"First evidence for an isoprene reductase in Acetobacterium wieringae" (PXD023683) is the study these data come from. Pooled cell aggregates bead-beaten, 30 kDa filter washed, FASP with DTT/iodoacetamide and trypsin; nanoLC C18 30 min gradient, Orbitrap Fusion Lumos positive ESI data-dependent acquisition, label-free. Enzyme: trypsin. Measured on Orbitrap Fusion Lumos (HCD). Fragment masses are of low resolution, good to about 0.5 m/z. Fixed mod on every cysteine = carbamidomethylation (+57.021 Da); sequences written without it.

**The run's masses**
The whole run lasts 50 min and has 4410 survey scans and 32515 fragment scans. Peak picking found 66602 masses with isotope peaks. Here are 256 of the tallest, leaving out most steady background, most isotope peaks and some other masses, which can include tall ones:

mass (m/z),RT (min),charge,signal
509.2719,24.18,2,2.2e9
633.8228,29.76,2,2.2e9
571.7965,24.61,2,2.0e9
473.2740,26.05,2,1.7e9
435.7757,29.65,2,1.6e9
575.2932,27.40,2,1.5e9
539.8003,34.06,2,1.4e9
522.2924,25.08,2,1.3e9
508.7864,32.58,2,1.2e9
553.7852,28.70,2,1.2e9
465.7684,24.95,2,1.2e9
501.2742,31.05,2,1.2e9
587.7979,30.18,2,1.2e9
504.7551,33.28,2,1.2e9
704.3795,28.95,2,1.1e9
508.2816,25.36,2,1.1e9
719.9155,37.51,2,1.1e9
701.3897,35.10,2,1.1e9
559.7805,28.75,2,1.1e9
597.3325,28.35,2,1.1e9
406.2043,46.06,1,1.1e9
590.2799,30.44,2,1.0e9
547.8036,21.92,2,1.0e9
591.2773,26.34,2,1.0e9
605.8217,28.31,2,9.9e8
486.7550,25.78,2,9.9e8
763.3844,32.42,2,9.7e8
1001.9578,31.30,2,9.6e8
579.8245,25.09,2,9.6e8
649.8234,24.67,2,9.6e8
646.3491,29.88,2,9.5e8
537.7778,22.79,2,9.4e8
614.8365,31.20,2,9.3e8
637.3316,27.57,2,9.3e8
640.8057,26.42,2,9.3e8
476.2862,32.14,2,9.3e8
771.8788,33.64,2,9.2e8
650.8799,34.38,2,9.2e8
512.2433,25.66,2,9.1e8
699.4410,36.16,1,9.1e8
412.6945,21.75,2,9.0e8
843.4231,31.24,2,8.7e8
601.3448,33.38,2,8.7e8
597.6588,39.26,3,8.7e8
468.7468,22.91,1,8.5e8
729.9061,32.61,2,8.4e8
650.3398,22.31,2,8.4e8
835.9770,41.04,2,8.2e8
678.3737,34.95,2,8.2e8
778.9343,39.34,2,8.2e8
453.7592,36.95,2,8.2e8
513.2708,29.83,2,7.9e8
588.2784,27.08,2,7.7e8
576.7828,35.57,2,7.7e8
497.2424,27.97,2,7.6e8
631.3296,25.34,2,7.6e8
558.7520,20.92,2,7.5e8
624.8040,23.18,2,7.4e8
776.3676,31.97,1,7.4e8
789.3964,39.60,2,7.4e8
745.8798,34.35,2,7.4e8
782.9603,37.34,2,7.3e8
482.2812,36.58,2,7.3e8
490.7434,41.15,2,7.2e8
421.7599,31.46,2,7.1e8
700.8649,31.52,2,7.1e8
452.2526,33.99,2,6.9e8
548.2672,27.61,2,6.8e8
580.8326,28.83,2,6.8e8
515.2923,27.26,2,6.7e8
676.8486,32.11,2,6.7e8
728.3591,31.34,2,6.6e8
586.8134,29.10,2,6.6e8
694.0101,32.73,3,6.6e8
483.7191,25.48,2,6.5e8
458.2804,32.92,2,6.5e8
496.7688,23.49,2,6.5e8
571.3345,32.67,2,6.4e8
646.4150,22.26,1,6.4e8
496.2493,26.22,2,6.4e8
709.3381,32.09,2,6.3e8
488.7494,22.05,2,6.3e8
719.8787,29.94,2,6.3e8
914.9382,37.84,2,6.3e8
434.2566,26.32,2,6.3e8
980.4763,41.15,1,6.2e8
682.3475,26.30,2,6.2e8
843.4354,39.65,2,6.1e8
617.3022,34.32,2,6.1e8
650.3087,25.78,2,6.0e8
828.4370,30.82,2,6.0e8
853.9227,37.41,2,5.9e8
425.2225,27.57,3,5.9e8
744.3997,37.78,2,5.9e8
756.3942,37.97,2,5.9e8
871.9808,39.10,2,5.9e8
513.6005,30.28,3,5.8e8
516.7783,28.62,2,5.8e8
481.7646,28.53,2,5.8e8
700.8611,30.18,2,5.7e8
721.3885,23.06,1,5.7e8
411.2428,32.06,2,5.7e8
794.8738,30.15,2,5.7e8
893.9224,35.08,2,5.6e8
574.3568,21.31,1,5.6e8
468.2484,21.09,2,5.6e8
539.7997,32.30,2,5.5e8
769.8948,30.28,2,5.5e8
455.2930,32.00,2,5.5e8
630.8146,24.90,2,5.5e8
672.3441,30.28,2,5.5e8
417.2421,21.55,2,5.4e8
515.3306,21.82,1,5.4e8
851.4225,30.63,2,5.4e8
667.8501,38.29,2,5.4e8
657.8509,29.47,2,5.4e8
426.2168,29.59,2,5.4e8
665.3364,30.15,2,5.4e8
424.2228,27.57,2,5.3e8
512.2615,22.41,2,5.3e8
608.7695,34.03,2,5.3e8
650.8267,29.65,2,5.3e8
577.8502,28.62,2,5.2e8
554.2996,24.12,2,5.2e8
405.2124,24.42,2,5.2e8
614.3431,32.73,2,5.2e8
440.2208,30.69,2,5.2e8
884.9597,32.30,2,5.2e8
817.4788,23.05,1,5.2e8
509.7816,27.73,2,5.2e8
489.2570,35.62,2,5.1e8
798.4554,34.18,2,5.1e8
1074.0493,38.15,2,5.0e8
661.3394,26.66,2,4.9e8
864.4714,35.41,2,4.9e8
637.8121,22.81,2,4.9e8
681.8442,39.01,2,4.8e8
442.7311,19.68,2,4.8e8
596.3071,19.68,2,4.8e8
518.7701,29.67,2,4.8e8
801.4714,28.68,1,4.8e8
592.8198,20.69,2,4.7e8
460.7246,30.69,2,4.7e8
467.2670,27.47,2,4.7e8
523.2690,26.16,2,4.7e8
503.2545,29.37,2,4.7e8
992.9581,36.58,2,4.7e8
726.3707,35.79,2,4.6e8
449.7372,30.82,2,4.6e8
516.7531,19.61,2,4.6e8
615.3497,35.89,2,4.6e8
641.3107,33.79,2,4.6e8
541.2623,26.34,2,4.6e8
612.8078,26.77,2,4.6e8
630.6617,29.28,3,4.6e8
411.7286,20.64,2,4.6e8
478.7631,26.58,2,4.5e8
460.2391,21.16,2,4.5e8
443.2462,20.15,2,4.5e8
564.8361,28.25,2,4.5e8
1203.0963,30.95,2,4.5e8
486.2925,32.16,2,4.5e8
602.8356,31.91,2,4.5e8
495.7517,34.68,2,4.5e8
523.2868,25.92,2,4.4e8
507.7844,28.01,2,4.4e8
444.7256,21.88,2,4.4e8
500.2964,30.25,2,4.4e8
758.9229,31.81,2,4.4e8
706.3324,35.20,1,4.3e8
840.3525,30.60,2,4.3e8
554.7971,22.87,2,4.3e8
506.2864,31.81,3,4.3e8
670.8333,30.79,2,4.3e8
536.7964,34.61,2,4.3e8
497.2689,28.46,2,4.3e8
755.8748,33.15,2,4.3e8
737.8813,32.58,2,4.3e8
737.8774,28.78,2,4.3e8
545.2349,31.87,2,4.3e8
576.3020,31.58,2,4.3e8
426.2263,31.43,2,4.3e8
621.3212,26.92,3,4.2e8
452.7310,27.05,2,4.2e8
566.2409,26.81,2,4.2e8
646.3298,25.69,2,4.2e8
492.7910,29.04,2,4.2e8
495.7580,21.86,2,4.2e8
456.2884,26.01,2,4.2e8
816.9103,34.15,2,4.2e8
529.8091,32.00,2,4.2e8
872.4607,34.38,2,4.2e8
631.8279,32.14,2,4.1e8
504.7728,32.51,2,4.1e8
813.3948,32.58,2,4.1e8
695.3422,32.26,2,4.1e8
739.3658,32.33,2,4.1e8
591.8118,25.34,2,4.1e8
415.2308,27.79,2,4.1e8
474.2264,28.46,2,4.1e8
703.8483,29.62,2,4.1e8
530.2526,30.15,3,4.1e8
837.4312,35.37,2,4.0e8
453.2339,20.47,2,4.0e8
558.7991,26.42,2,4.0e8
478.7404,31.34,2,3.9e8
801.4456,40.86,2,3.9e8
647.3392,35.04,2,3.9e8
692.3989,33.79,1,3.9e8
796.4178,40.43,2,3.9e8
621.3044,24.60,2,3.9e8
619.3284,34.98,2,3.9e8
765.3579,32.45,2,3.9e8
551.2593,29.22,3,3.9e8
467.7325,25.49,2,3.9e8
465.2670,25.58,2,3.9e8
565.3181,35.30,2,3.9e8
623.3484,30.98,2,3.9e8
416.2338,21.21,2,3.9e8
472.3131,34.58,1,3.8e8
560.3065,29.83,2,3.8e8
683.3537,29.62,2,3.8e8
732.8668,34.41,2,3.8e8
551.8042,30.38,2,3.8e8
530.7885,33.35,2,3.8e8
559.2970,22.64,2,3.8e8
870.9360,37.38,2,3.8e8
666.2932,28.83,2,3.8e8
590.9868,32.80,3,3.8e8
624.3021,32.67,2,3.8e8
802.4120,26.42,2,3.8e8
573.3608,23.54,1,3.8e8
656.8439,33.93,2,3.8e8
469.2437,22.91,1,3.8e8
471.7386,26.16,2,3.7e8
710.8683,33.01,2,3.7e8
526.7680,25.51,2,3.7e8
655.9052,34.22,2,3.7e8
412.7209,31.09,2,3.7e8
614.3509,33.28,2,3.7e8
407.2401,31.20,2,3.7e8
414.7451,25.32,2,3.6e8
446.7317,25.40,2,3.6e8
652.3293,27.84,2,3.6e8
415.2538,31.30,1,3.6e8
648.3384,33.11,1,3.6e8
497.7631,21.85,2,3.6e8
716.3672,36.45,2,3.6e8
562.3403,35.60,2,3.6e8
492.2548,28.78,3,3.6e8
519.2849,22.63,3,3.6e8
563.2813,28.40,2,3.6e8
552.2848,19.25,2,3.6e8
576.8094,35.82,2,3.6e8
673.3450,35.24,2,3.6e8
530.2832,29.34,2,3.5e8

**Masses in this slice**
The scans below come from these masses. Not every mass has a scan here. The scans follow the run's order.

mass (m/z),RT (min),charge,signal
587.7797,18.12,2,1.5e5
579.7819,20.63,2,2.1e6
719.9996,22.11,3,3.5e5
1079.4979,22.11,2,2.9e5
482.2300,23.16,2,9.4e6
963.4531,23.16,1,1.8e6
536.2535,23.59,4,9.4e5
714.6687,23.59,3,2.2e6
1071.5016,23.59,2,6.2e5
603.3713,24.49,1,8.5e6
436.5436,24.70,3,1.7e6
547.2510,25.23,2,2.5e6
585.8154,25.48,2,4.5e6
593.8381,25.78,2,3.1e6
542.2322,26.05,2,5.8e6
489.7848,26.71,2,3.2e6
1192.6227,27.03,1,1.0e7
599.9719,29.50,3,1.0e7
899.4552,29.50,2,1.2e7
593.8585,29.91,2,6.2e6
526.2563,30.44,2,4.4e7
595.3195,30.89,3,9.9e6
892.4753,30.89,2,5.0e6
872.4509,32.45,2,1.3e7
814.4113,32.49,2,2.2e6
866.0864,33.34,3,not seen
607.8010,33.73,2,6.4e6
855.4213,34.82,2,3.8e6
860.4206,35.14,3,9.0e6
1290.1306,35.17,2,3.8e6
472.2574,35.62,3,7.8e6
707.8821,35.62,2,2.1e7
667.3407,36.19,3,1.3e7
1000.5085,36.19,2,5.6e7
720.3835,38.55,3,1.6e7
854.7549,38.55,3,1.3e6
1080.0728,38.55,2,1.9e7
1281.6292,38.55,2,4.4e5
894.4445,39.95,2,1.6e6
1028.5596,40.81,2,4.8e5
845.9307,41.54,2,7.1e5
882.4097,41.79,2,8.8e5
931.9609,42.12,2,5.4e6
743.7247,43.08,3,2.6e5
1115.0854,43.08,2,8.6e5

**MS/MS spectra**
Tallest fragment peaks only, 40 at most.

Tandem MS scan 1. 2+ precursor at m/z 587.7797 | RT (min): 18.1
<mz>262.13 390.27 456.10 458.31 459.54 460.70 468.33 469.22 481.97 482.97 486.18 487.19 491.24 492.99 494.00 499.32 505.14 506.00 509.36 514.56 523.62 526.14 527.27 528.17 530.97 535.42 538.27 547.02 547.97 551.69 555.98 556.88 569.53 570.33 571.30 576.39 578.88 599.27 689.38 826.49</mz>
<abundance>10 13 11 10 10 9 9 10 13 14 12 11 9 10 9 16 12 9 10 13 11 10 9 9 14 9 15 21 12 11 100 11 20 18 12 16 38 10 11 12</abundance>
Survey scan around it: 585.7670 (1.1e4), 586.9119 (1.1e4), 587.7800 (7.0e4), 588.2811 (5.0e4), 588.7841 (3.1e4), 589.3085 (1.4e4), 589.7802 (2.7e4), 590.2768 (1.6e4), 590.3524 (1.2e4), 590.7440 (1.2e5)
Peptide: GGSM[+15.9949]HIADKDK
P(correct): 99%
Annotated peaks:
262.13  y2
390.27  y3
505.14  y4
576.39  y5
689.38  y6
826.49  y7
530.97  y9++
486.18  b5
599.27  b6
578.88  prec-H2O++

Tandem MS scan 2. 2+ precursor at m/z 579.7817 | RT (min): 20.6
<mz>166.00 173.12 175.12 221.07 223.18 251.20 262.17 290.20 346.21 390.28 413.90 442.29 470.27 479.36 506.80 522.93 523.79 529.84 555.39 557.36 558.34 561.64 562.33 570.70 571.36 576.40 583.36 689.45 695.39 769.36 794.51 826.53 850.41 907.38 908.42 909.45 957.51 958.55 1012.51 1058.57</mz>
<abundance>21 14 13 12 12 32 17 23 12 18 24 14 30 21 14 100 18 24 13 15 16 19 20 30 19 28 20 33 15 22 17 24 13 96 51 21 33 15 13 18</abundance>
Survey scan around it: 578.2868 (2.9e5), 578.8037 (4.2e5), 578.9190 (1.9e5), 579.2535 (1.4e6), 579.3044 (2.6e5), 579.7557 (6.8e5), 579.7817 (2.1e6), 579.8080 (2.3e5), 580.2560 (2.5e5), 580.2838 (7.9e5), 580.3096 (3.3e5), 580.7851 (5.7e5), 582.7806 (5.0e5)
Against scan 1, the neutral mass is about 16.00 Da lighter. Recurring here: scan 1's y2, y3, y5, y6 and y7. Shifted by that mass, divided by the ion's charge: scan 1's b5 to 470.27, b6 to 583.36, y9++ to 522.93.
Peptide: GGSMHIADKDK
P(correct): 99%
Annotated peaks:
262.17  y2
390.28  y3
576.40  y5
689.45  y6
826.53  y7
413.90  y7++
957.51  y8
479.36  y8++
522.93  y9++
470.27  b5
583.36  b6
769.36  b8
1012.51  b10
506.80  b10++
558.34  y5-H2O
442.29  a5
570.70  prec-H2O++
958.55  y8 iso1

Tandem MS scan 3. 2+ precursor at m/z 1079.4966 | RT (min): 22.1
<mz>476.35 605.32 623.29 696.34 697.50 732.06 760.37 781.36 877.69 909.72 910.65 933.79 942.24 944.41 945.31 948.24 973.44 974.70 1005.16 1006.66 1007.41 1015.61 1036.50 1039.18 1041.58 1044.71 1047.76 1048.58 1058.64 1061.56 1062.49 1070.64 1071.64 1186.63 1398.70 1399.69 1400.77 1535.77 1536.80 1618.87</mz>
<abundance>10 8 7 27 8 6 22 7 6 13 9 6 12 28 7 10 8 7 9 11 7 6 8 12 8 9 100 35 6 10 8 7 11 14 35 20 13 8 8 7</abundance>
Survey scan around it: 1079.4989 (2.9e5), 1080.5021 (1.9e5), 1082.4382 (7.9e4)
Peptide: KAM[+15.9949]EFHPDKNPGNAEAEEK
P(correct): 99%
Annotated peaks:
944.41  y9
1058.64  y10
1186.63  y11
1398.70  y13
1015.61  y18++
623.29  b5
760.37  b6
877.69  b16++
942.24  b17++
1041.58  y10-NH3
476.35  y4 or b4
605.32  y5 or b5-H2O
1006.66  b18++ or y18-H2O++
1070.64  prec-H2O++
945.31  y9 iso1
1399.69  y13 iso1

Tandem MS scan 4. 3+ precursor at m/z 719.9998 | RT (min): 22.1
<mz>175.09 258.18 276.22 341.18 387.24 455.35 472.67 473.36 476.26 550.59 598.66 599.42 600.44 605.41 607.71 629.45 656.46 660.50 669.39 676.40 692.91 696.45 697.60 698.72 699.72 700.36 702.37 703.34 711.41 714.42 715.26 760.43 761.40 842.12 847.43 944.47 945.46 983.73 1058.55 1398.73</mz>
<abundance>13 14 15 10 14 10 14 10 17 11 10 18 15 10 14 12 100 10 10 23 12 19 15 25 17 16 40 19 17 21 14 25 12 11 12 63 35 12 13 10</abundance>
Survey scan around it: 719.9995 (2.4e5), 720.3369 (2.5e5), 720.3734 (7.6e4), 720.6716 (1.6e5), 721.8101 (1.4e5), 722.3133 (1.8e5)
Same neutral mass as scan 3, in a different charge state and at about the same time. Shared peaks include scan 3's b6, y9, y10 and y13.
Peptide: KAM[+15.9949]EFHPDKNPGNAEAEEK
P(correct): 99%
Annotated peaks:
276.22  y2
605.41  y5
676.40  y6
847.43  y8
944.47  y9
472.67  y9++
1058.55  y10
1398.73  y13
760.43  b6
607.71  b10++
656.46  b11++
258.18  y2-H2O
387.24  y3-H2O
476.26  y4 or b4
842.12  y15++ or b15++
714.42  prec-H2O+++
761.40  b6 iso1
945.46  y9 iso1

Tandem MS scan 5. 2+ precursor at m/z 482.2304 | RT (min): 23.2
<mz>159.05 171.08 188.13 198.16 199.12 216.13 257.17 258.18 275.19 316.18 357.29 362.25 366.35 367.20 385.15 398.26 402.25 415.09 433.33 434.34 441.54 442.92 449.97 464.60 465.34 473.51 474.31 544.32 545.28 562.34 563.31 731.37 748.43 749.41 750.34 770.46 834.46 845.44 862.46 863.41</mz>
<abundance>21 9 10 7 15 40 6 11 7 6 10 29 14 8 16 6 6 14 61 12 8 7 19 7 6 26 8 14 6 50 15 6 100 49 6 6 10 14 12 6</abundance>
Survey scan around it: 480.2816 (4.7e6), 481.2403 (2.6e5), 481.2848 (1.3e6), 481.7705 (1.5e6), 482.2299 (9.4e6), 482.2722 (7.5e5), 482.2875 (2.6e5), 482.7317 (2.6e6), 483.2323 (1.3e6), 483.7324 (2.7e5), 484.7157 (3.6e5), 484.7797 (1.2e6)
Peptide: TNWEASQK
P(correct): 99%
Annotated peaks:
275.19  y2
362.25  y3
433.33  y4
562.34  y5
748.43  y6
862.46  y7
216.13  b2
402.25  b3
257.17  y2-H2O
258.18  y2-NH3
544.32  y5-H2O
731.37  y6-NH3
845.44  y7-NH3
198.16  b2-H2O
199.12  b2-NH3
385.15  b3-NH3
188.13  a2
473.51  prec-H2O++
159.05  Imm-W
434.34  y4 iso1
563.31  y5 iso1
749.41  y6 iso1
863.41  y7 iso1

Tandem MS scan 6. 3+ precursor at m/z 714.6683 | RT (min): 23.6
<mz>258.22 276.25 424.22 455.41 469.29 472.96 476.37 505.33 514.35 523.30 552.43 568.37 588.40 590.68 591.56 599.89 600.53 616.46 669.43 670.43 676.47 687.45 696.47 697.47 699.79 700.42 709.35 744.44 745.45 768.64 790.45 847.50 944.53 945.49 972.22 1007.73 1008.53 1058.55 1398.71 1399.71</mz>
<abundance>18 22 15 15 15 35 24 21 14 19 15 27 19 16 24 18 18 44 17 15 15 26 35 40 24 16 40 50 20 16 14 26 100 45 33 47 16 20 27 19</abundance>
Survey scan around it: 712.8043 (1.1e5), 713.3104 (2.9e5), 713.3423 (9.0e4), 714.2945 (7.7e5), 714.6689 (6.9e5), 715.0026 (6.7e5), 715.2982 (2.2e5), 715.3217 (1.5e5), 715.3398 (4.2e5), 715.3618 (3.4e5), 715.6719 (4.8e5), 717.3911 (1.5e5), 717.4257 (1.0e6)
Compared with scan 4, the neutral mass is about 15.99 Da lighter. The peaks in common include that scan's y2, y6, y8, y9, y9++, y10 and y13. Moved by the same mass, divided by the ion's charge: scan 4's b6 to 744.44, b10++ to 599.89.
Peptide: KAMEFHPDKNPGNAEAEEK
P(correct): 99%
Annotated peaks:
276.25  y2
476.37  y4
676.47  y6
790.45  y7
847.50  y8
424.22  y8++
944.53  y9
472.96  y9++
1058.55  y10
1398.71  y13
699.79  y13++
768.64  y14++
972.22  y17++
1007.73  y18++
744.44  b6
599.89  b10++
258.22  y2-H2O
588.40  y5-NH3
745.45  b6 iso1
945.49  y9 iso1
1399.71  y13 iso1

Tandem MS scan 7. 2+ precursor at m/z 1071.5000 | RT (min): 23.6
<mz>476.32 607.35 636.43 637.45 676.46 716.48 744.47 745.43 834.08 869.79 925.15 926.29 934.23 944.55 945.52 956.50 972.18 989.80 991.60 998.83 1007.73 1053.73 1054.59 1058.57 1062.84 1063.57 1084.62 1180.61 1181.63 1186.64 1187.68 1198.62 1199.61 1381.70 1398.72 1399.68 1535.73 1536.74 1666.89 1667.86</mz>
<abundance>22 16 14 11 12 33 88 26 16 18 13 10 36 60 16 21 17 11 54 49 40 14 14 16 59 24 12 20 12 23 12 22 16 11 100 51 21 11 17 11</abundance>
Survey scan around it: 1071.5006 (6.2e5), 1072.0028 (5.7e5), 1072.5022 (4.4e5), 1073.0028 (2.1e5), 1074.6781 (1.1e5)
Same neutral mass as scan 6, in a different charge state and at about the same time. The peaks in common include scan 6's b6, y4, y6, y9, y10, y13, y17++ and y18++.
Peptide: KAMEFHPDKNPGNAEAEEK
P(correct): 99%
Annotated peaks:
476.32  y4
676.46  y6
944.55  y9
1058.57  y10
1186.64  y11
1398.72  y13
1535.73  y14
972.18  y17++
1007.73  y18++
607.35  b5
744.47  b6
956.50  b8
1084.62  b9
1198.62  b10
1666.89  b15
834.08  b15++
934.23  b17++
1381.70  y13-NH3
1180.61  b10-H2O
716.48  a6
998.83  b18++ or y18-H2O++
1062.84  prec-H2O++
745.43  b6 iso1
945.52  y9 iso1
1187.68  y11 iso1
1199.61  b10 iso1
1399.68  y13 iso1
1536.74  y14 iso1
1667.86  b15 iso1

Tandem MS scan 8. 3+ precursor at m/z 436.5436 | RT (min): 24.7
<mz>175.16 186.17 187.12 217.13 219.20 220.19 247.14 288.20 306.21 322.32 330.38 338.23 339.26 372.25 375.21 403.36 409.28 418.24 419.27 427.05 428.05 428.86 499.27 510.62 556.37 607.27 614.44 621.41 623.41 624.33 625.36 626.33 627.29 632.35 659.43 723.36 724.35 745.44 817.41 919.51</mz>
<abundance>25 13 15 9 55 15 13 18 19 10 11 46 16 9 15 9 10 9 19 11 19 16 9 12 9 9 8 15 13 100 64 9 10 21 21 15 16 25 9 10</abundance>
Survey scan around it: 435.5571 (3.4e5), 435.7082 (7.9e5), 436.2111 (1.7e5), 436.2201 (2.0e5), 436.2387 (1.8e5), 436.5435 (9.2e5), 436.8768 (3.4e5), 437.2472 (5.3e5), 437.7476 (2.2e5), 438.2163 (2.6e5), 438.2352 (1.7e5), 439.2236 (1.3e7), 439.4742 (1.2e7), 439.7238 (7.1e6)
Peptide: TDHHPVMSDLR
P(correct): 90%
Annotated peaks:
175.16  y1
288.20  y2
403.36  y3
621.41  y5
817.41  y7
409.28  y7++
217.13  b2
510.62  b9++

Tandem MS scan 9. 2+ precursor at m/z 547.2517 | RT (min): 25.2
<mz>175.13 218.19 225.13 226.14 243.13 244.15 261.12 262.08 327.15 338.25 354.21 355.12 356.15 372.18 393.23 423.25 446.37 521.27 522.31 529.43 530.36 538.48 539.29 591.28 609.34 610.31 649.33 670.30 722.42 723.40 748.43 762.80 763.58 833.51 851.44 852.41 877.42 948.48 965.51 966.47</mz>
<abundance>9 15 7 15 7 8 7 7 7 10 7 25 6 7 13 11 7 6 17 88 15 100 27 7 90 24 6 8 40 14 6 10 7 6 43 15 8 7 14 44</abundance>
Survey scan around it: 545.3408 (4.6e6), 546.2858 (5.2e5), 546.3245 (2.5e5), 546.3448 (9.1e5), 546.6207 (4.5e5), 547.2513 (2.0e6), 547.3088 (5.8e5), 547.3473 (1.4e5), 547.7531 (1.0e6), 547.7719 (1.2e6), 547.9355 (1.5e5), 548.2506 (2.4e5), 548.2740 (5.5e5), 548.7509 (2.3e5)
Peptide: QNEISEMSR
P(correct): 99%
Annotated peaks:
175.13  y1
393.23  y3
522.31  y4
609.34  y5
722.42  y6
851.44  y7
965.51  y8
243.13  b2
372.18  b3
244.15  y2-H2O
591.28  y5-H2O
833.51  y7-H2O
948.48  y8-NH3
225.13  b2-H2O
226.14  b2-NH3
354.21  b3-H2O
355.12  b3-NH3
538.48  prec-H2O++
356.15  b3-NH3 iso1
610.31  y5 iso1
723.40  y6 iso1
852.41  y7 iso1

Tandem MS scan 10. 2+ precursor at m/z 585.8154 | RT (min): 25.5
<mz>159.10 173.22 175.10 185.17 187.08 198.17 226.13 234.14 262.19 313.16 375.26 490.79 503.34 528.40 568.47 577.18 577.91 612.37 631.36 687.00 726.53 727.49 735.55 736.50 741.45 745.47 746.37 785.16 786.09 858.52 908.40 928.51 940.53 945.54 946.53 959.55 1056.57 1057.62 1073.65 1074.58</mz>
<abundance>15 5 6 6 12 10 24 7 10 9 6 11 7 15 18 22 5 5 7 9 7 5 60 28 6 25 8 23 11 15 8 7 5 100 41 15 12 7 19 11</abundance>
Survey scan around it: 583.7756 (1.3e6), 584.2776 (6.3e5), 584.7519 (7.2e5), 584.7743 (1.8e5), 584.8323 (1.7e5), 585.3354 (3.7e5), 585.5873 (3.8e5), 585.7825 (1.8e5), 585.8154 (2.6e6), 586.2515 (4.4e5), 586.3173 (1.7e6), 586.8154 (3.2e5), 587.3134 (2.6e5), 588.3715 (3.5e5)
Peptide: PQSLNQQLSR
P(correct): 99%
Annotated peaks:
175.10  y1
262.19  y2
375.26  y3
503.34  y4
631.36  y5
745.47  y6
858.52  y7
945.54  y8
1073.65  y9
226.13  b2
313.16  b3
928.51  y8-NH3
1056.57  y9-NH3
528.40  y9-H2O++
198.17  a2
577.18  prec-H2O++
746.37  y6 iso1
946.53  y8 iso1
1057.62  y9-NH3 iso1
1074.58  y9 iso1

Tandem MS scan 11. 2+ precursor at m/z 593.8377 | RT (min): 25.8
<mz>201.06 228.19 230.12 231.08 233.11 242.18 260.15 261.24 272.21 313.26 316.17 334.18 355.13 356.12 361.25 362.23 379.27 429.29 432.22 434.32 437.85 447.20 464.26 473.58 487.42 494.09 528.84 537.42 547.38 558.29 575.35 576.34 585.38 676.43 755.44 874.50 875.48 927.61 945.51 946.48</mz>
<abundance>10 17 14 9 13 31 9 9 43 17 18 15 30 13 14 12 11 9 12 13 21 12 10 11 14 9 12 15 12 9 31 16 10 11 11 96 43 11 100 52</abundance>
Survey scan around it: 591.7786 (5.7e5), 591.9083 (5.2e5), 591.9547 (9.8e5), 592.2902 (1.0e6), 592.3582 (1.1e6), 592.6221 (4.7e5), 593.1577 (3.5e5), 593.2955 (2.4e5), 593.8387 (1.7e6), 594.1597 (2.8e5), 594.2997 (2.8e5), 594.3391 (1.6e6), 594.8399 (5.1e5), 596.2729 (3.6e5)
Peptide: LKAPTEIETGK
P(correct): 99%
Annotated peaks:
434.32  y4
547.38  y5
676.43  y6
874.50  y8
437.85  y8++
945.51  y9
473.58  y9++
537.42  y10++
242.18  b2
313.26  b3
875.48  y8 iso1
946.48  y9 iso1

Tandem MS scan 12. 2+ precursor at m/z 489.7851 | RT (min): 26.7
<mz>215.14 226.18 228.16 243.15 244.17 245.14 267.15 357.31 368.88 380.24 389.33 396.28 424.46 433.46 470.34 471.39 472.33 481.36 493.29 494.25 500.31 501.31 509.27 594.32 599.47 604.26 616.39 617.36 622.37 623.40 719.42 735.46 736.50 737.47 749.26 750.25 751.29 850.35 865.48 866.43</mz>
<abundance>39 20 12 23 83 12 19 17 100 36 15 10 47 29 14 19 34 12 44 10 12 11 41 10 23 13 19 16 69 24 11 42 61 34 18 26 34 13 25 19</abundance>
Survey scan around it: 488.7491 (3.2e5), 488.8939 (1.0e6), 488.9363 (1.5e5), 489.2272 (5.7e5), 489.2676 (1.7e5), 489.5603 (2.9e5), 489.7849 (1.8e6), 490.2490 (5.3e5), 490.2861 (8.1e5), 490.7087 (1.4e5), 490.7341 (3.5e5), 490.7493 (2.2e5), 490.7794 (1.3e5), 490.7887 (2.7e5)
Peptide: IEHELLPK
P(correct): 99%
Annotated peaks:
244.17  y2
357.31  y3
470.34  y4
599.47  y5
736.50  y6
368.88  y6++
865.48  y7
433.46  y7++
243.15  b2
380.24  b3
509.27  b4
622.37  b5
735.46  b6
226.18  y2-H2O
719.42  y6-NH3
604.26  b5-H2O
215.14  a2
594.32  a5
623.40  b5 iso1
737.47  y6 iso1

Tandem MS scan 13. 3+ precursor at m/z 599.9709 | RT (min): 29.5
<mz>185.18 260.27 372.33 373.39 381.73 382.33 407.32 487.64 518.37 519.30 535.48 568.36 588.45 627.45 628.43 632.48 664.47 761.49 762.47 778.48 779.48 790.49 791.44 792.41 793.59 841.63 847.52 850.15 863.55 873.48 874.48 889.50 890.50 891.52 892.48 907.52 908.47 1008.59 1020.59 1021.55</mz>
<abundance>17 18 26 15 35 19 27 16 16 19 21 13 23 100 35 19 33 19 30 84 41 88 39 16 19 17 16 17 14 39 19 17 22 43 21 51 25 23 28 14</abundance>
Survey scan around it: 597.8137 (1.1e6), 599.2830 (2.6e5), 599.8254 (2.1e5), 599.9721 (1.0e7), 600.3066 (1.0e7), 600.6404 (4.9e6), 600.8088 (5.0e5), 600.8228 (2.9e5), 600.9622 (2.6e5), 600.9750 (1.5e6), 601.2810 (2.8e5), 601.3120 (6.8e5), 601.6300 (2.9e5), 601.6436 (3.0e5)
Peptide: VLREEYTENEQFIK
P(correct): 99%
Annotated peaks:
260.27  y2
407.32  y3
535.48  y4
664.47  y5
778.48  y6
907.52  y7
1008.59  y8
793.59  y12++
850.15  y13++
627.45  b5
790.49  b6
891.52  b7
1020.59  b8
632.48  b10++
518.37  y4-NH3
889.50  y7-H2O
890.50  y7-NH3
873.48  b7-H2O
762.47  a6
185.18  b3++ or a2
628.43  b5 iso1
779.48  y6 iso1
791.44  b6 iso1
874.48  b7-H2O iso1
892.48  b7 iso1
908.47  y7 iso1
1021.55  b8 iso1

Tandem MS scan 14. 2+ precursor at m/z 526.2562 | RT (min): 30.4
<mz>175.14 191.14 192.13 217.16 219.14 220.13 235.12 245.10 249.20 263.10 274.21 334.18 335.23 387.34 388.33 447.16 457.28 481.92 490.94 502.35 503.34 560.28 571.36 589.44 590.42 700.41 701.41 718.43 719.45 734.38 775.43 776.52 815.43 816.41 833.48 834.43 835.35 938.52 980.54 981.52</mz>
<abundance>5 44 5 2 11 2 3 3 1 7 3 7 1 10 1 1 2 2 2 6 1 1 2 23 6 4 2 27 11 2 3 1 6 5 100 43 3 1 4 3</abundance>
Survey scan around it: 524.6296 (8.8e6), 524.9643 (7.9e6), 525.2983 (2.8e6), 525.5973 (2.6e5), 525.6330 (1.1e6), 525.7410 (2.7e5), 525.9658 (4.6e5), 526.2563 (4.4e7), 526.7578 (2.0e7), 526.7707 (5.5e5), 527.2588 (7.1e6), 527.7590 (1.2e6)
Peptide: AFDESDLVR
P(correct): 99%
Annotated peaks:
175.14  y1
274.21  y2
387.34  y3
502.35  y4
589.44  y5
718.43  y6
833.48  y7
980.54  y8
490.94  y8++
219.14  b2
334.18  b3
571.36  y5-H2O
700.41  y6-H2O
815.43  y7-H2O
191.14  a2
388.33  y3 iso1
503.34  y4 iso1
590.42  y5 iso1
719.45  y6 iso1
834.43  y7 iso1
981.52  y8 iso1

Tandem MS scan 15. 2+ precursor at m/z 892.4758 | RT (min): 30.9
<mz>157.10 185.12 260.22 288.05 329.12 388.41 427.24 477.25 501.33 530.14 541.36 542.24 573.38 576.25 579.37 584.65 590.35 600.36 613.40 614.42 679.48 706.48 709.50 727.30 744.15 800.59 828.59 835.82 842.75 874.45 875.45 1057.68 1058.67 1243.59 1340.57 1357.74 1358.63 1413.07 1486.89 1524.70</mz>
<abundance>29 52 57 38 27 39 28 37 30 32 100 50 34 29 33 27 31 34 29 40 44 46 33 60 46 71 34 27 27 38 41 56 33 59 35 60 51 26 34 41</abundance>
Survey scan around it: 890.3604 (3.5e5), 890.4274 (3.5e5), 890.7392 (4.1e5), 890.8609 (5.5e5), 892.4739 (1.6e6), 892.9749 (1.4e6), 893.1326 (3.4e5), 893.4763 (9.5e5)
Peptide: LALEGDQSDKGEPAILK
P(correct): 99%
Annotated peaks:
260.22  y2
541.36  y5
1057.68  y10
1357.74  y13
679.48  y13++
1486.89  y14
744.15  y14++
800.59  y15++
835.82  y16++
185.12  b2
427.24  b4
1243.59  b12
1340.57  b13
706.48  b14++
1524.70  b15
584.65  y11-H2O++
613.40  b12-H2O++
157.10  a2
709.50  b7-H2O or y7-H2O
727.30  b7 or y7
1058.67  y10 iso1
1358.63  y13 iso1

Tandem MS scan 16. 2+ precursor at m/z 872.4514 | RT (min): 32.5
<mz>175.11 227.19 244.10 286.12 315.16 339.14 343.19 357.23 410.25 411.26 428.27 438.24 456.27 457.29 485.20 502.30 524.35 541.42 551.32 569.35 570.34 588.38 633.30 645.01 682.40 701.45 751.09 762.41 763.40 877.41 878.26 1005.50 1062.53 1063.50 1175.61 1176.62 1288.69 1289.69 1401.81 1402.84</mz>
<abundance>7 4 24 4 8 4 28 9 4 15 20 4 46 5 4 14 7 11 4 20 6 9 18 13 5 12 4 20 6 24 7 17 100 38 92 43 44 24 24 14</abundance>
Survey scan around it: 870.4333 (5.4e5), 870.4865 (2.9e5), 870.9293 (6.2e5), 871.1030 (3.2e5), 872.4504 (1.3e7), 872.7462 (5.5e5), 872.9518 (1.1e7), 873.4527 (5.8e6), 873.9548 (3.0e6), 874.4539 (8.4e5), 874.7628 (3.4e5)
Peptide: GGEVLILGKDEMPTER
P(correct): 99%
Annotated peaks:
175.11  y1
502.30  y4
633.30  y5
762.41  y6
877.41  y7
1005.50  y8
1062.53  y9
1175.61  y10
588.38  y10++
1288.69  y11
645.01  y11++
1401.81  y12
701.45  y12++
751.09  y13++
244.10  b3
343.19  b4
456.27  b5
569.35  b6
682.40  b7
286.12  y2-H2O
485.20  y4-NH3
227.19  b3-NH3
438.24  b5-H2O
551.32  b6-H2O
315.16  a4
428.27  a5
541.42  a6
457.29  b5 iso1
570.34  b6 iso1
763.40  y6 iso1
878.26  y7 iso1
1063.50  y9 iso1
1176.62  y10 iso1
1289.69  y11 iso1
1402.84  y12 iso1

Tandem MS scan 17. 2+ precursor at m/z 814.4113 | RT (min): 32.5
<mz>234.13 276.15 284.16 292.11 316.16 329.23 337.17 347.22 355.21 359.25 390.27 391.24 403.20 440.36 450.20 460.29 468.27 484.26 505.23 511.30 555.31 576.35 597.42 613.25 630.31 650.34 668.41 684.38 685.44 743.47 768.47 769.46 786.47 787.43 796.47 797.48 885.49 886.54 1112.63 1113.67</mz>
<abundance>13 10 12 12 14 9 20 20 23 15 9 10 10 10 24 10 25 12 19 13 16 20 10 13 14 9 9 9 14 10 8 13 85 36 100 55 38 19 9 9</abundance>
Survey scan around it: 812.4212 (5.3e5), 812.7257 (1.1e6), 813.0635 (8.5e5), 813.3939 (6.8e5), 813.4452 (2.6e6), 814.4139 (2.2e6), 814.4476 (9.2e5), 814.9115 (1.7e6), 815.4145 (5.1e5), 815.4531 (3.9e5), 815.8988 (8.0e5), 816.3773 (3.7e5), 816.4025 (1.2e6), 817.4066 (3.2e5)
Peptide: LSDAENIVPLANN[+0.9840]EK
P(correct): 55%
Not ruled out: LSDAENIVPLAN[+0.9840]NEK, 40%
The doubt is over which residue is modified.
Annotated peaks for the first candidate:
276.15  y2
391.24  y3
505.23  y4
576.35  y5
786.47  y7
885.49  y8
1112.63  y10
316.16  b3
630.31  b6
743.47  b7
613.25  b6-NH3
359.25  a4
787.43  y7 iso1
886.54  y8 iso1

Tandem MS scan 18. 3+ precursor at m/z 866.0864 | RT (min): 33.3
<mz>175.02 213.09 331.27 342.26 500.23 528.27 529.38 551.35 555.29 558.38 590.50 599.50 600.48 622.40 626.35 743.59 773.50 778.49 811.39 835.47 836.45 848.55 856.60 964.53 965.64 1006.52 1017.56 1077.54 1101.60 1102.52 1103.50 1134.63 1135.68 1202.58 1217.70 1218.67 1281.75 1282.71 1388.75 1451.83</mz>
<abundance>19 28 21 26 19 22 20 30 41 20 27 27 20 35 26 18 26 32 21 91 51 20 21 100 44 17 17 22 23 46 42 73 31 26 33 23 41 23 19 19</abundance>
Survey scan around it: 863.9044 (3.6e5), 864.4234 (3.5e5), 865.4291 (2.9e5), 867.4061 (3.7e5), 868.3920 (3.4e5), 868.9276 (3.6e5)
Peptide: QTVNEANATGQTVM[+15.9949]GLEGGVAGYGVR via the M+1 peak
P(correct): 85%
Not ruled out: anything else, 15%
Annotated peaks:
175.02  y1
331.27  y3
551.35  y5
622.40  y6
778.49  y8
835.47  y9
964.53  y10
1134.63  y12
1281.75  y13
213.09  b2-NH3
555.29  b5-NH3
626.35  b6-NH3
811.39  b8-NH3
836.45  y9 iso1
965.64  y10 iso1
1135.68  y12 iso1
1282.71  y13 iso1

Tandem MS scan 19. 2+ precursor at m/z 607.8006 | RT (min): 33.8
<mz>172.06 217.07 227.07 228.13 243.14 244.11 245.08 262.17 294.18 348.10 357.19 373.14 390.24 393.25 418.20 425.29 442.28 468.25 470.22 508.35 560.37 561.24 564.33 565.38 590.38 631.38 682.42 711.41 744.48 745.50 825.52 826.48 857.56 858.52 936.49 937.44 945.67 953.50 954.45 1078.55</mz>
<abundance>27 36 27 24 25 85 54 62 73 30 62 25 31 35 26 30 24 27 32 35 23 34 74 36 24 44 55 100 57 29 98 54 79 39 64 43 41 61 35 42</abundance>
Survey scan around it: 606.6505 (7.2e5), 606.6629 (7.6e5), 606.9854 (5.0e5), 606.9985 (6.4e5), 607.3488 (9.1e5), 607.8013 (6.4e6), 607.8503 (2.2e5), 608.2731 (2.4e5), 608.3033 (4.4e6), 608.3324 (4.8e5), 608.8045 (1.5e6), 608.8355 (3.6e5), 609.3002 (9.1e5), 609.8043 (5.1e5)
Peptide: FNQNFGNVFK
P(correct): 99%
Annotated peaks:
294.18  y2
393.25  y3
564.33  y5
711.41  y6
825.52  y7
953.50  y8
262.17  b2
390.24  b3
244.11  b2-H2O
373.14  b3-NH3
565.38  y5 iso1
826.48  y7 iso1
954.45  y8 iso1

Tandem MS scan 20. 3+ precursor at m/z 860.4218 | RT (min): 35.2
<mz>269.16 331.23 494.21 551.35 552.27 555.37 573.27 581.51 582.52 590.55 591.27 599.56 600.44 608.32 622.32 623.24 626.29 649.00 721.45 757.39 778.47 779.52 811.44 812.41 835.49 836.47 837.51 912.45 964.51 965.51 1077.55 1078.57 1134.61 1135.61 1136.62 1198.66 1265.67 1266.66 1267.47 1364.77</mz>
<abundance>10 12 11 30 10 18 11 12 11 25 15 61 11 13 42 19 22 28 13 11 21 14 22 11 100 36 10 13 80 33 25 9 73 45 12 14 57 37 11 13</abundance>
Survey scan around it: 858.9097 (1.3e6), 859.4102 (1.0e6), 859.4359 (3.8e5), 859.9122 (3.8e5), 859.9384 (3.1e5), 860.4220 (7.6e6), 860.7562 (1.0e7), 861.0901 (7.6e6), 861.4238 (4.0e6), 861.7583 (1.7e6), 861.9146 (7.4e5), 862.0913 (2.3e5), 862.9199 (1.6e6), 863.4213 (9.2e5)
Peptide: QTVNEANATGQTVMGLEGGVAGYGVR
P(correct): 99%
Annotated peaks:
331.23  y3
494.21  y4
551.35  y5
622.32  y6
721.45  y7
778.47  y8
835.49  y9
964.51  y10
1077.55  y11
1134.61  y12
1265.67  y13
1364.77  y14
757.39  b7
608.32  b12++
555.37  b5-NH3
626.29  b6-NH3
811.44  b8-NH3
1198.66  b12-NH3
649.00  b13-H2O++
912.45  b9-NH3 or y19++
552.27  y5 iso1
623.24  y6 iso1
812.41  b8-NH3 iso1
836.47  y9 iso1
965.51  y10 iso1
1078.57  y11 iso1
1135.61  y12 iso1
1266.66  y13 iso1

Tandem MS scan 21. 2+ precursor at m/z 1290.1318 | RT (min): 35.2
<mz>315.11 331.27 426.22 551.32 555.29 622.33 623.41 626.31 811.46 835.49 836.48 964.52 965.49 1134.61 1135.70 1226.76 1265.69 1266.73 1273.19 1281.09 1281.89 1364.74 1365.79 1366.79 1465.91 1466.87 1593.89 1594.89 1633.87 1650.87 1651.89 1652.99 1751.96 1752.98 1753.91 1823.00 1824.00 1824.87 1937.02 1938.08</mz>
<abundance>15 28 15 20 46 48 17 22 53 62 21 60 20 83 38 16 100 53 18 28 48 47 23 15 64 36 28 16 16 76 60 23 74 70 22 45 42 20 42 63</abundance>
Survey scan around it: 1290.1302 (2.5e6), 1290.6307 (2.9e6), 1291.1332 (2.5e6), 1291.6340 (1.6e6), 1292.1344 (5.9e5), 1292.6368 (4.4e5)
Same neutral mass as scan 20, in a different charge state and at about the same time. Shared peaks include scan 20's y3, y5, y6, y9, y10, y12, y13 and y14.
Peptide: QTVNEANATGQTVMGLEGGVAGYGVR
P(correct): 99%
Annotated peaks:
331.27  y3
551.32  y5
622.33  y6
835.49  y9
964.52  y10
1134.61  y12
1265.69  y13
1364.74  y14
1465.91  y15
1593.89  y16
1650.87  y17
1751.96  y18
1823.00  y19
1937.02  y20
1633.87  y17-NH3
426.22  b4-NH3
555.29  b5-NH3
626.31  b6-NH3
811.46  b8-NH3
1281.09  prec-H2O++
623.41  y6 iso1
836.48  y9 iso1
965.49  y10 iso1
1135.70  y12 iso1
1266.73  y13 iso1
1365.79  y14 iso1
1466.87  y15 iso1
1594.89  y16 iso1
1651.89  y17 iso1
1752.98  y18 iso1
1824.00  y19 iso1

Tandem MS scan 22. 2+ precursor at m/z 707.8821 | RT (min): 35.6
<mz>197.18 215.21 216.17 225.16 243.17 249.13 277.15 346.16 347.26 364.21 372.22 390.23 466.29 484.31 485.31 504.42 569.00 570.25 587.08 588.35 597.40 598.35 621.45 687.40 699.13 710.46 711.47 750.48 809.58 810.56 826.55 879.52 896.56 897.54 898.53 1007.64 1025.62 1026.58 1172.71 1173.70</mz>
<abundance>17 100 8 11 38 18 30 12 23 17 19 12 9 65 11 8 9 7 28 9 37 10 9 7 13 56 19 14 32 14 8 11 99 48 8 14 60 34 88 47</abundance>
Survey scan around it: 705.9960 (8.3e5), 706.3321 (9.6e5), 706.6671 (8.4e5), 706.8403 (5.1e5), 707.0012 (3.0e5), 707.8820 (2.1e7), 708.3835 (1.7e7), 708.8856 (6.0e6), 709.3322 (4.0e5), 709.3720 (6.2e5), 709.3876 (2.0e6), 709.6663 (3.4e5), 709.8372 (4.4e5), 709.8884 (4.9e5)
Peptide: EIFESVLLHAEK
P(correct): 99%
Annotated peaks:
347.26  y3
484.31  y4
597.40  y5
710.46  y6
809.58  y7
896.56  y8
1025.62  y9
1172.71  y10
587.08  y10++
243.17  b2
390.23  b3
466.29  y4-H2O
879.52  y8-NH3
1007.64  y9-H2O
504.42  y9-H2O++
225.16  b2-H2O
372.22  b3-H2O
588.35  b5-H2O
687.40  b6-H2O
215.21  a2
699.13  prec-H2O++
485.31  y4 iso1
598.35  y5 iso1
711.47  y6 iso1
810.56  y7 iso1
897.54  y8 iso1
1026.58  y9 iso1
1173.70  y10 iso1

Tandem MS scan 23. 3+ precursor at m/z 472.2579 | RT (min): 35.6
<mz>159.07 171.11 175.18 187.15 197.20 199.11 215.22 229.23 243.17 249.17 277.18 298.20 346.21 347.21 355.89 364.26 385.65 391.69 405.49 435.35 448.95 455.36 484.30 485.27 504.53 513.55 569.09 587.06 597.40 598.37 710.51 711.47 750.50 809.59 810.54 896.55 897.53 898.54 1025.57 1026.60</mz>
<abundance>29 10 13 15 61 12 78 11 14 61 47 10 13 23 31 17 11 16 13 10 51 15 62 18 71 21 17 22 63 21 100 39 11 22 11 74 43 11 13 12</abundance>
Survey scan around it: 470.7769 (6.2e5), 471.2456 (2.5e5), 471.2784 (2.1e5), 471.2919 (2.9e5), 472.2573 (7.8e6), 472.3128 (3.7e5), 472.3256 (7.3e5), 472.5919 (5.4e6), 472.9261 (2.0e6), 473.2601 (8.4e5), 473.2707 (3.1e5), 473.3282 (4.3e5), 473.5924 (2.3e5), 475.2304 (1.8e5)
The same neutral mass as scan 22, at another charge and at about the same time. Recurring here: scan 22's y3, y4, y5, y6, y7, y8, y9 and y10++.
Peptide: EIFESVLLHAEK
P(correct): 99%
Annotated peaks:
347.21  y3
484.30  y4
597.40  y5
710.51  y6
355.89  y6++
809.59  y7
405.49  y7++
896.55  y8
448.95  y8++
1025.57  y9
513.55  y9++
587.06  y10++
391.69  y10+++
243.17  b2
504.53  y9-H2O++
215.22  a2
485.27  y4 iso1
598.37  y5 iso1
711.47  y6 iso1
810.54  y7 iso1
897.53  y8 iso1

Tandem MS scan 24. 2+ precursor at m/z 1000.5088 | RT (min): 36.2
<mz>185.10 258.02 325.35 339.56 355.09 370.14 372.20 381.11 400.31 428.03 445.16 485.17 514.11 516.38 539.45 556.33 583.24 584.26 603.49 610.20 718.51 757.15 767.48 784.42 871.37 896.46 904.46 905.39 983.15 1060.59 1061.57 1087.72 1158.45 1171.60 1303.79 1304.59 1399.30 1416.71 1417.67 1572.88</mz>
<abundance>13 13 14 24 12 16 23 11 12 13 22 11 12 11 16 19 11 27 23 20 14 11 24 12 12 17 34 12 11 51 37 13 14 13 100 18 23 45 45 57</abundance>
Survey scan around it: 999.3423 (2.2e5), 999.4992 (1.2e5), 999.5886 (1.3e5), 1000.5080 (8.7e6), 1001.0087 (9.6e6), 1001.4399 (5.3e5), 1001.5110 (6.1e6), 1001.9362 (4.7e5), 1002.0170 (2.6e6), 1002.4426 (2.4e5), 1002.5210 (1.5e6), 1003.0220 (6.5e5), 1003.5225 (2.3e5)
Peptide: ALDQGVIDQGVWDSAGLQK
P(correct): 99%
Annotated peaks:
445.16  y4
516.38  y5
603.49  y6
718.51  y7
904.46  y8
1060.59  y10
1303.79  y12
1416.71  y13
1572.88  y15
185.10  b2
428.03  b4
485.17  b5
584.26  b6
370.14  y3-H2O
1171.60  y11-NH3
400.31  a4
556.33  a6
784.42  a8
905.39  y8 iso1
1061.57  y10 iso1
1417.67  y13 iso1

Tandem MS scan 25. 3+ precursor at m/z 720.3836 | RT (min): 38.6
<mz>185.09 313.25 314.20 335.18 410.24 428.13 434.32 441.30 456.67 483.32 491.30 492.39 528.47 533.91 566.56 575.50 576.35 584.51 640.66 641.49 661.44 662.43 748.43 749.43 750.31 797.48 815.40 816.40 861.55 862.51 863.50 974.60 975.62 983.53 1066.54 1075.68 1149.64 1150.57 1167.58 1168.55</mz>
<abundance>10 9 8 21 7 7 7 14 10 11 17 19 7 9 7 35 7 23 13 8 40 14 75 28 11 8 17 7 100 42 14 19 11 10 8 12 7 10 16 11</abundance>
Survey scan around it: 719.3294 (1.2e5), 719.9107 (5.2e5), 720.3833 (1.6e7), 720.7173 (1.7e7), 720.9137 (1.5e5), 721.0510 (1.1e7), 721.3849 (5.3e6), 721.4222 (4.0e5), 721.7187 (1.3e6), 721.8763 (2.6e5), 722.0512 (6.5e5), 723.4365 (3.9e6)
Peptide: IAQQSETGPATTIISGLGVGMK
P(correct): 99%
Annotated peaks:
335.18  y3
434.32  y4
491.30  y5
661.44  y7
748.43  y8
861.55  y9
974.60  y10
1075.68  y11
185.09  b2
313.25  b3
441.30  b4
528.47  b5
815.40  b8
983.53  b10
492.39  b10++
797.48  b8-H2O
1066.54  b11-H2O
533.91  b11-H2O++
1167.58  b12-H2O
584.51  b12-H2O++
662.43  y7 iso1
749.43  y8 iso1
862.51  y9 iso1
975.62  y10 iso1
1168.55  b12-H2O iso1

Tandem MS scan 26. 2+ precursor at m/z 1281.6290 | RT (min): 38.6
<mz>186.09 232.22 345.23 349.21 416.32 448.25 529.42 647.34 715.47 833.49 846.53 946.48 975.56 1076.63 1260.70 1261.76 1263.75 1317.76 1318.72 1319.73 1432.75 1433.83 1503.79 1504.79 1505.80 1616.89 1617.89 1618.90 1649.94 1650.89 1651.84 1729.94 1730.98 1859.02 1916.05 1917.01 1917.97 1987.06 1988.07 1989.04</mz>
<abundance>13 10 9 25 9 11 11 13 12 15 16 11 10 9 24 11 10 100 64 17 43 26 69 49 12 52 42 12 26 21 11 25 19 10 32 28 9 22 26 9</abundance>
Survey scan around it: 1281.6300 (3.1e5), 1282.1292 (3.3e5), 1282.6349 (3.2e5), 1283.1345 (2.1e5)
Peptide: GQYVQAGEIIADGPSTEMGELALGR
P(correct): 99%
Annotated peaks:
232.22  y2
345.23  y3
416.32  y4
529.42  y5
715.47  y7
846.53  y8
975.56  y9
1076.63  y10
1260.70  y12
1317.76  y13
1432.75  y14
1503.79  y15
1616.89  y16
1729.94  y17
1859.02  y18
1916.05  y19
1987.06  y20
186.09  b2
349.21  b3
448.25  b4
647.34  b6
833.49  b8
946.48  b9
1261.76  y12 iso1
1318.72  y13 iso1
1433.83  y14 iso1
1504.79  y15 iso1
1617.89  y16 iso1
1730.98  y17 iso1
1917.01  y19 iso1
1988.07  y20 iso1

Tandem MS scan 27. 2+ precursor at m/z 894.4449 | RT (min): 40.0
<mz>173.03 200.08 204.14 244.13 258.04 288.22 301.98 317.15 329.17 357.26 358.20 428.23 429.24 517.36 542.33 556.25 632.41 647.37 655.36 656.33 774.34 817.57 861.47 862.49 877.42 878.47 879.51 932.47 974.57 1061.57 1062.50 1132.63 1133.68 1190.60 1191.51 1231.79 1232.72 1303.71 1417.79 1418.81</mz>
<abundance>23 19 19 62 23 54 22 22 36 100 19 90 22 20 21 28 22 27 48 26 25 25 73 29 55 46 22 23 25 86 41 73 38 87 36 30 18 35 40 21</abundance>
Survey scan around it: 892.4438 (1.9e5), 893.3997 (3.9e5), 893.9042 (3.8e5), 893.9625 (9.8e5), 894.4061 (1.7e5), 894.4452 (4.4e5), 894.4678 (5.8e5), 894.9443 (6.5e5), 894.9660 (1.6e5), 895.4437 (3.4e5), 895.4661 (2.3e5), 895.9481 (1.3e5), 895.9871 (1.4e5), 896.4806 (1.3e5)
Peptide: EAGLNIEEDAVMLDIR
P(correct): 99%
Annotated peaks:
288.22  y2
647.37  y5
817.57  y7
932.47  y8
1061.57  y9
1190.60  y10
1303.71  y11
1417.79  y12
258.04  b3
173.03  a2
1062.50  y9 iso1
1191.51  y10 iso1
1418.81  y12 iso1

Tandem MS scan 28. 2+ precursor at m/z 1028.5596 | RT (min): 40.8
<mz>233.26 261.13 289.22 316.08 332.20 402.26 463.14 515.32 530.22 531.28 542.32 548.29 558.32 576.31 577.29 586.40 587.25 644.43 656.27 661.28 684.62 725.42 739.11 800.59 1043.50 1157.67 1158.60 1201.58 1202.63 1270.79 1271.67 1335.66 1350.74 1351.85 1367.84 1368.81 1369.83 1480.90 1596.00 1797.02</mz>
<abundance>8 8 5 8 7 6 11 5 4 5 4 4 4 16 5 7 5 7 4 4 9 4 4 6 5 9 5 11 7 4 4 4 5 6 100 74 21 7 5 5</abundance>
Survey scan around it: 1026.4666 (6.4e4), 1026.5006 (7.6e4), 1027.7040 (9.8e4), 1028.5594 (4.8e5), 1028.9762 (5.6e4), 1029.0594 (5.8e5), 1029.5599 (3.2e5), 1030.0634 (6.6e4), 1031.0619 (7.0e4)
Peptide: IFAEDIPLNNETLALINR
P(correct): 99%
Annotated peaks:
289.22  y2
402.26  y3
515.32  y4
586.40  y5
800.59  y7
1043.50  y9
1157.67  y10
1270.79  y11
1367.84  y12
684.62  y12++
1480.90  y13
1596.00  y14
261.13  b2
332.20  b3
576.31  b5
1350.74  y12-NH3
558.32  b5-H2O
233.26  a2
548.29  a5
661.28  a6
577.29  b5 iso1
1158.60  y10 iso1
1271.67  y11 iso1
1368.81  y12 iso1

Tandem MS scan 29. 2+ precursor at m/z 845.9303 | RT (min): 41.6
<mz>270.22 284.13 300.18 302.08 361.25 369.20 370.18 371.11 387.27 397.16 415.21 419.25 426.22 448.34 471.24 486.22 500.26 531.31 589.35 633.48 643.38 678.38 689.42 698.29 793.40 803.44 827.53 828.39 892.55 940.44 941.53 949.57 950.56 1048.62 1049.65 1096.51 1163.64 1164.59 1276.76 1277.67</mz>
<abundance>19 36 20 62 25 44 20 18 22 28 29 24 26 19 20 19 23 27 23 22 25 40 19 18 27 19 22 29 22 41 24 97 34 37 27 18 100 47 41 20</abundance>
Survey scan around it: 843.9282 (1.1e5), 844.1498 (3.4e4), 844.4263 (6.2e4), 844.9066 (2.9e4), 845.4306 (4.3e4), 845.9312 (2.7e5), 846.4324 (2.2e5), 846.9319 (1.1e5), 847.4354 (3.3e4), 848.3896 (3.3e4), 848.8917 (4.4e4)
Peptide: EGDLLDVGVDFGIVDK
P(correct): 99%
Annotated peaks:
361.25  y3
531.31  y5
678.38  y6
793.40  y7
892.55  y8
949.57  y9
1048.62  y10
1163.64  y11
1276.76  y12
302.08  b3
415.21  b4
643.38  b6
284.13  b3-H2O
397.16  b4-H2O
387.27  a4
500.26  a5
950.56  y9 iso1
1049.65  y10 iso1
1164.59  y11 iso1
1277.67  y12 iso1

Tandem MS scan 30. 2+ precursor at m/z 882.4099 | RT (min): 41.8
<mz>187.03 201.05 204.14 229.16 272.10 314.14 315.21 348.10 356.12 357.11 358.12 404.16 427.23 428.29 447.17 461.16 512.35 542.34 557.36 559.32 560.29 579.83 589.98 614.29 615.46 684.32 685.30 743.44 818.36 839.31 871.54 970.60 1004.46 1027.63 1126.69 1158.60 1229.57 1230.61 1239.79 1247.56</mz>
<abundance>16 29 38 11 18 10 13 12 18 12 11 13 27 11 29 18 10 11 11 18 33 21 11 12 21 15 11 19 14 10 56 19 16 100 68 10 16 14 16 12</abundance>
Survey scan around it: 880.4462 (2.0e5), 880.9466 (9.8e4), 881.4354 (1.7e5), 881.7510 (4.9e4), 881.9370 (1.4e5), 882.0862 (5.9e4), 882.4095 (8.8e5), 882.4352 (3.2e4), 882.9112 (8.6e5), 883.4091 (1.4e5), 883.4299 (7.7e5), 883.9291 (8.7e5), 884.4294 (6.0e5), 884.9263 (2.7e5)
Peptide: LDYPEEAWATAIAEAN
P(correct): 90%
Annotated peaks:
204.14  y2
404.16  y4
229.16  b2
818.36  b7
1004.46  b8
1247.56  b11
187.03  y2-NH3
315.21  y3-H2O
743.44  y8-NH3
1158.60  b10-H2O
1229.57  b11-H2O
201.05  a2
461.16  a4
1230.61  b11-H2O iso1

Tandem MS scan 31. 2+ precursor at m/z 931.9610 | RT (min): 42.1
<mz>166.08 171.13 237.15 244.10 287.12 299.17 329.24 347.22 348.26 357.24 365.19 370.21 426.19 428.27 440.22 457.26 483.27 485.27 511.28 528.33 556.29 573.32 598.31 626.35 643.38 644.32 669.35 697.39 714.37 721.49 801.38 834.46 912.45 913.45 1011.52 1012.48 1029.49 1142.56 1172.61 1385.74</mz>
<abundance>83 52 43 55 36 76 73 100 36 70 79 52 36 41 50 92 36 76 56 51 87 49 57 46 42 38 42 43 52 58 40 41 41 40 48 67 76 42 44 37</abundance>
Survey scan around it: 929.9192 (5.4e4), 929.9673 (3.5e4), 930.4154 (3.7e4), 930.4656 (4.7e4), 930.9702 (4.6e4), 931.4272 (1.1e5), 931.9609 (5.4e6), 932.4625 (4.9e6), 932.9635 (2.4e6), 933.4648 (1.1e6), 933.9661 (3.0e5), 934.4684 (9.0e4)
Peptide: GITNAADASEVIGEGLQAF
P(correct): 99%
Annotated peaks:
166.08  y1
237.15  y2
365.19  y3
721.49  y7
834.46  y8
171.13  b2
457.26  b5
528.33  b6
643.38  b7
714.37  b8
801.38  b9
1029.49  b11
1142.56  b12
1385.74  b15
347.22  y3-H2O
440.22  b5-NH3
511.28  b6-NH3
912.45  b10-H2O
1011.52  b11-H2O
244.10  a3

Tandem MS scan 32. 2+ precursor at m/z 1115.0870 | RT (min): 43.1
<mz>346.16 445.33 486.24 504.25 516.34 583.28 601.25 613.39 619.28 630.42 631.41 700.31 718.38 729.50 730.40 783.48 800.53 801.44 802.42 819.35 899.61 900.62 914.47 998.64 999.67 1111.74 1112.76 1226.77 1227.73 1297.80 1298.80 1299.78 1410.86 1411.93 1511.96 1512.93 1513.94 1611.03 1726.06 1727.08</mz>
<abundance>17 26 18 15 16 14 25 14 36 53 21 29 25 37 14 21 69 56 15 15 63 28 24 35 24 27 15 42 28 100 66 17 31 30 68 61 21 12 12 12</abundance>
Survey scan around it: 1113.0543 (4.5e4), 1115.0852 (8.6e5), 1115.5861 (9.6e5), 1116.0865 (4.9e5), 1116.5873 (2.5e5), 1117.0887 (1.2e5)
Peptide: SGETEDVTIADLVVAVNAGQIK
P(correct): 99%
Annotated peaks:
445.33  y4
516.34  y5
630.42  y6
729.50  y7
800.53  y8
899.61  y9
998.64  y10
1111.74  y11
1226.77  y12
1297.80  y13
1410.86  y14
1511.96  y15
1611.03  y16
1726.06  y17
504.25  b5
619.28  b6
718.38  b7
819.35  b8
613.39  y6-NH3
783.48  y8-NH3
486.24  b5-H2O
601.25  b6-H2O
700.31  b7-H2O
914.47  b9-H2O
631.41  y6 iso1
730.40  y7 iso1
900.62  y9 iso1
999.67  y10 iso1
1112.76  y11 iso1
1227.73  y12 iso1
1298.80  y13 iso1
1411.93  y14 iso1
1512.93  y15 iso1
1727.08  y17 iso1

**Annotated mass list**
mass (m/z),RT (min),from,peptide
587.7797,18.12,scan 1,GGSM[+15.9949]HIADKDK
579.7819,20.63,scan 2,GGSMHIADKDK
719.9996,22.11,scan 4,KAM[+15.9949]EFHPDKNPGNAEAEEK
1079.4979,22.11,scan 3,KAM[+15.9949]EFHPDKNPGNAEAEEK
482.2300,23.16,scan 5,TNWEASQK
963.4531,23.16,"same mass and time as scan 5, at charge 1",TNWEASQK
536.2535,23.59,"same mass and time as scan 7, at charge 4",KAMEFHPDKNPGNAEAEEK
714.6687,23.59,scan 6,KAMEFHPDKNPGNAEAEEK
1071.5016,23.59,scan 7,KAMEFHPDKNPGNAEAEEK
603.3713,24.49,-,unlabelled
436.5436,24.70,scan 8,TDHHPVMSDLR
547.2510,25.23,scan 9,QNEISEMSR
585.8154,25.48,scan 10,PQSLNQQLSR
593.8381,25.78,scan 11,LKAPTEIETGK
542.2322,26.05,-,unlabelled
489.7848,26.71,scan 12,IEHELLPK
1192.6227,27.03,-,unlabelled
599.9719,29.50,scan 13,VLREEYTENEQFIK
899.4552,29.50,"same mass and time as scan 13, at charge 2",VLREEYTENEQFIK
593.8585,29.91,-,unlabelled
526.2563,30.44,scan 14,AFDESDLVR
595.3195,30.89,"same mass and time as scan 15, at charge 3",LALEGDQSDKGEPAILK
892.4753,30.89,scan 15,LALEGDQSDKGEPAILK
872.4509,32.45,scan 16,GGEVLILGKDEMPTER
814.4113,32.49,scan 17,LSDAENIVPLANN[+0.9840]EK (site uncertain)
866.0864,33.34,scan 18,QTVNEANATGQTVM[+15.9949]GLEGGVAGYGVR via the M+1 peak
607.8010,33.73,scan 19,FNQNFGNVFK
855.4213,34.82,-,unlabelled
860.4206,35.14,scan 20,QTVNEANATGQTVMGLEGGVAGYGVR
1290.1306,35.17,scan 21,QTVNEANATGQTVMGLEGGVAGYGVR
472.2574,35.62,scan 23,EIFESVLLHAEK
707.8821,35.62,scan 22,EIFESVLLHAEK
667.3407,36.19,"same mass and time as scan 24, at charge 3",ALDQGVIDQGVWDSAGLQK
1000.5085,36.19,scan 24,ALDQGVIDQGVWDSAGLQK
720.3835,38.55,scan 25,IAQQSETGPATTIISGLGVGMK
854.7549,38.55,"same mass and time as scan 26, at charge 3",GQYVQAGEIIADGPSTEMGELALGR
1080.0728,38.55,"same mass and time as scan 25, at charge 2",IAQQSETGPATTIISGLGVGMK
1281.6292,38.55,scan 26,GQYVQAGEIIADGPSTEMGELALGR
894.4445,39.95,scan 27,EAGLNIEEDAVMLDIR
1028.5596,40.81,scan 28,IFAEDIPLNNETLALINR
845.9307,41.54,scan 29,EGDLLDVGVDFGIVDK
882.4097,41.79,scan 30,LDYPEEAWATAIAEAN
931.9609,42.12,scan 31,GITNAADASEVIGEGLQAF
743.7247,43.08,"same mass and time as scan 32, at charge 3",SGETEDVTIADLVVAVNAGQIK
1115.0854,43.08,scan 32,SGETEDVTIADLVVAVNAGQIK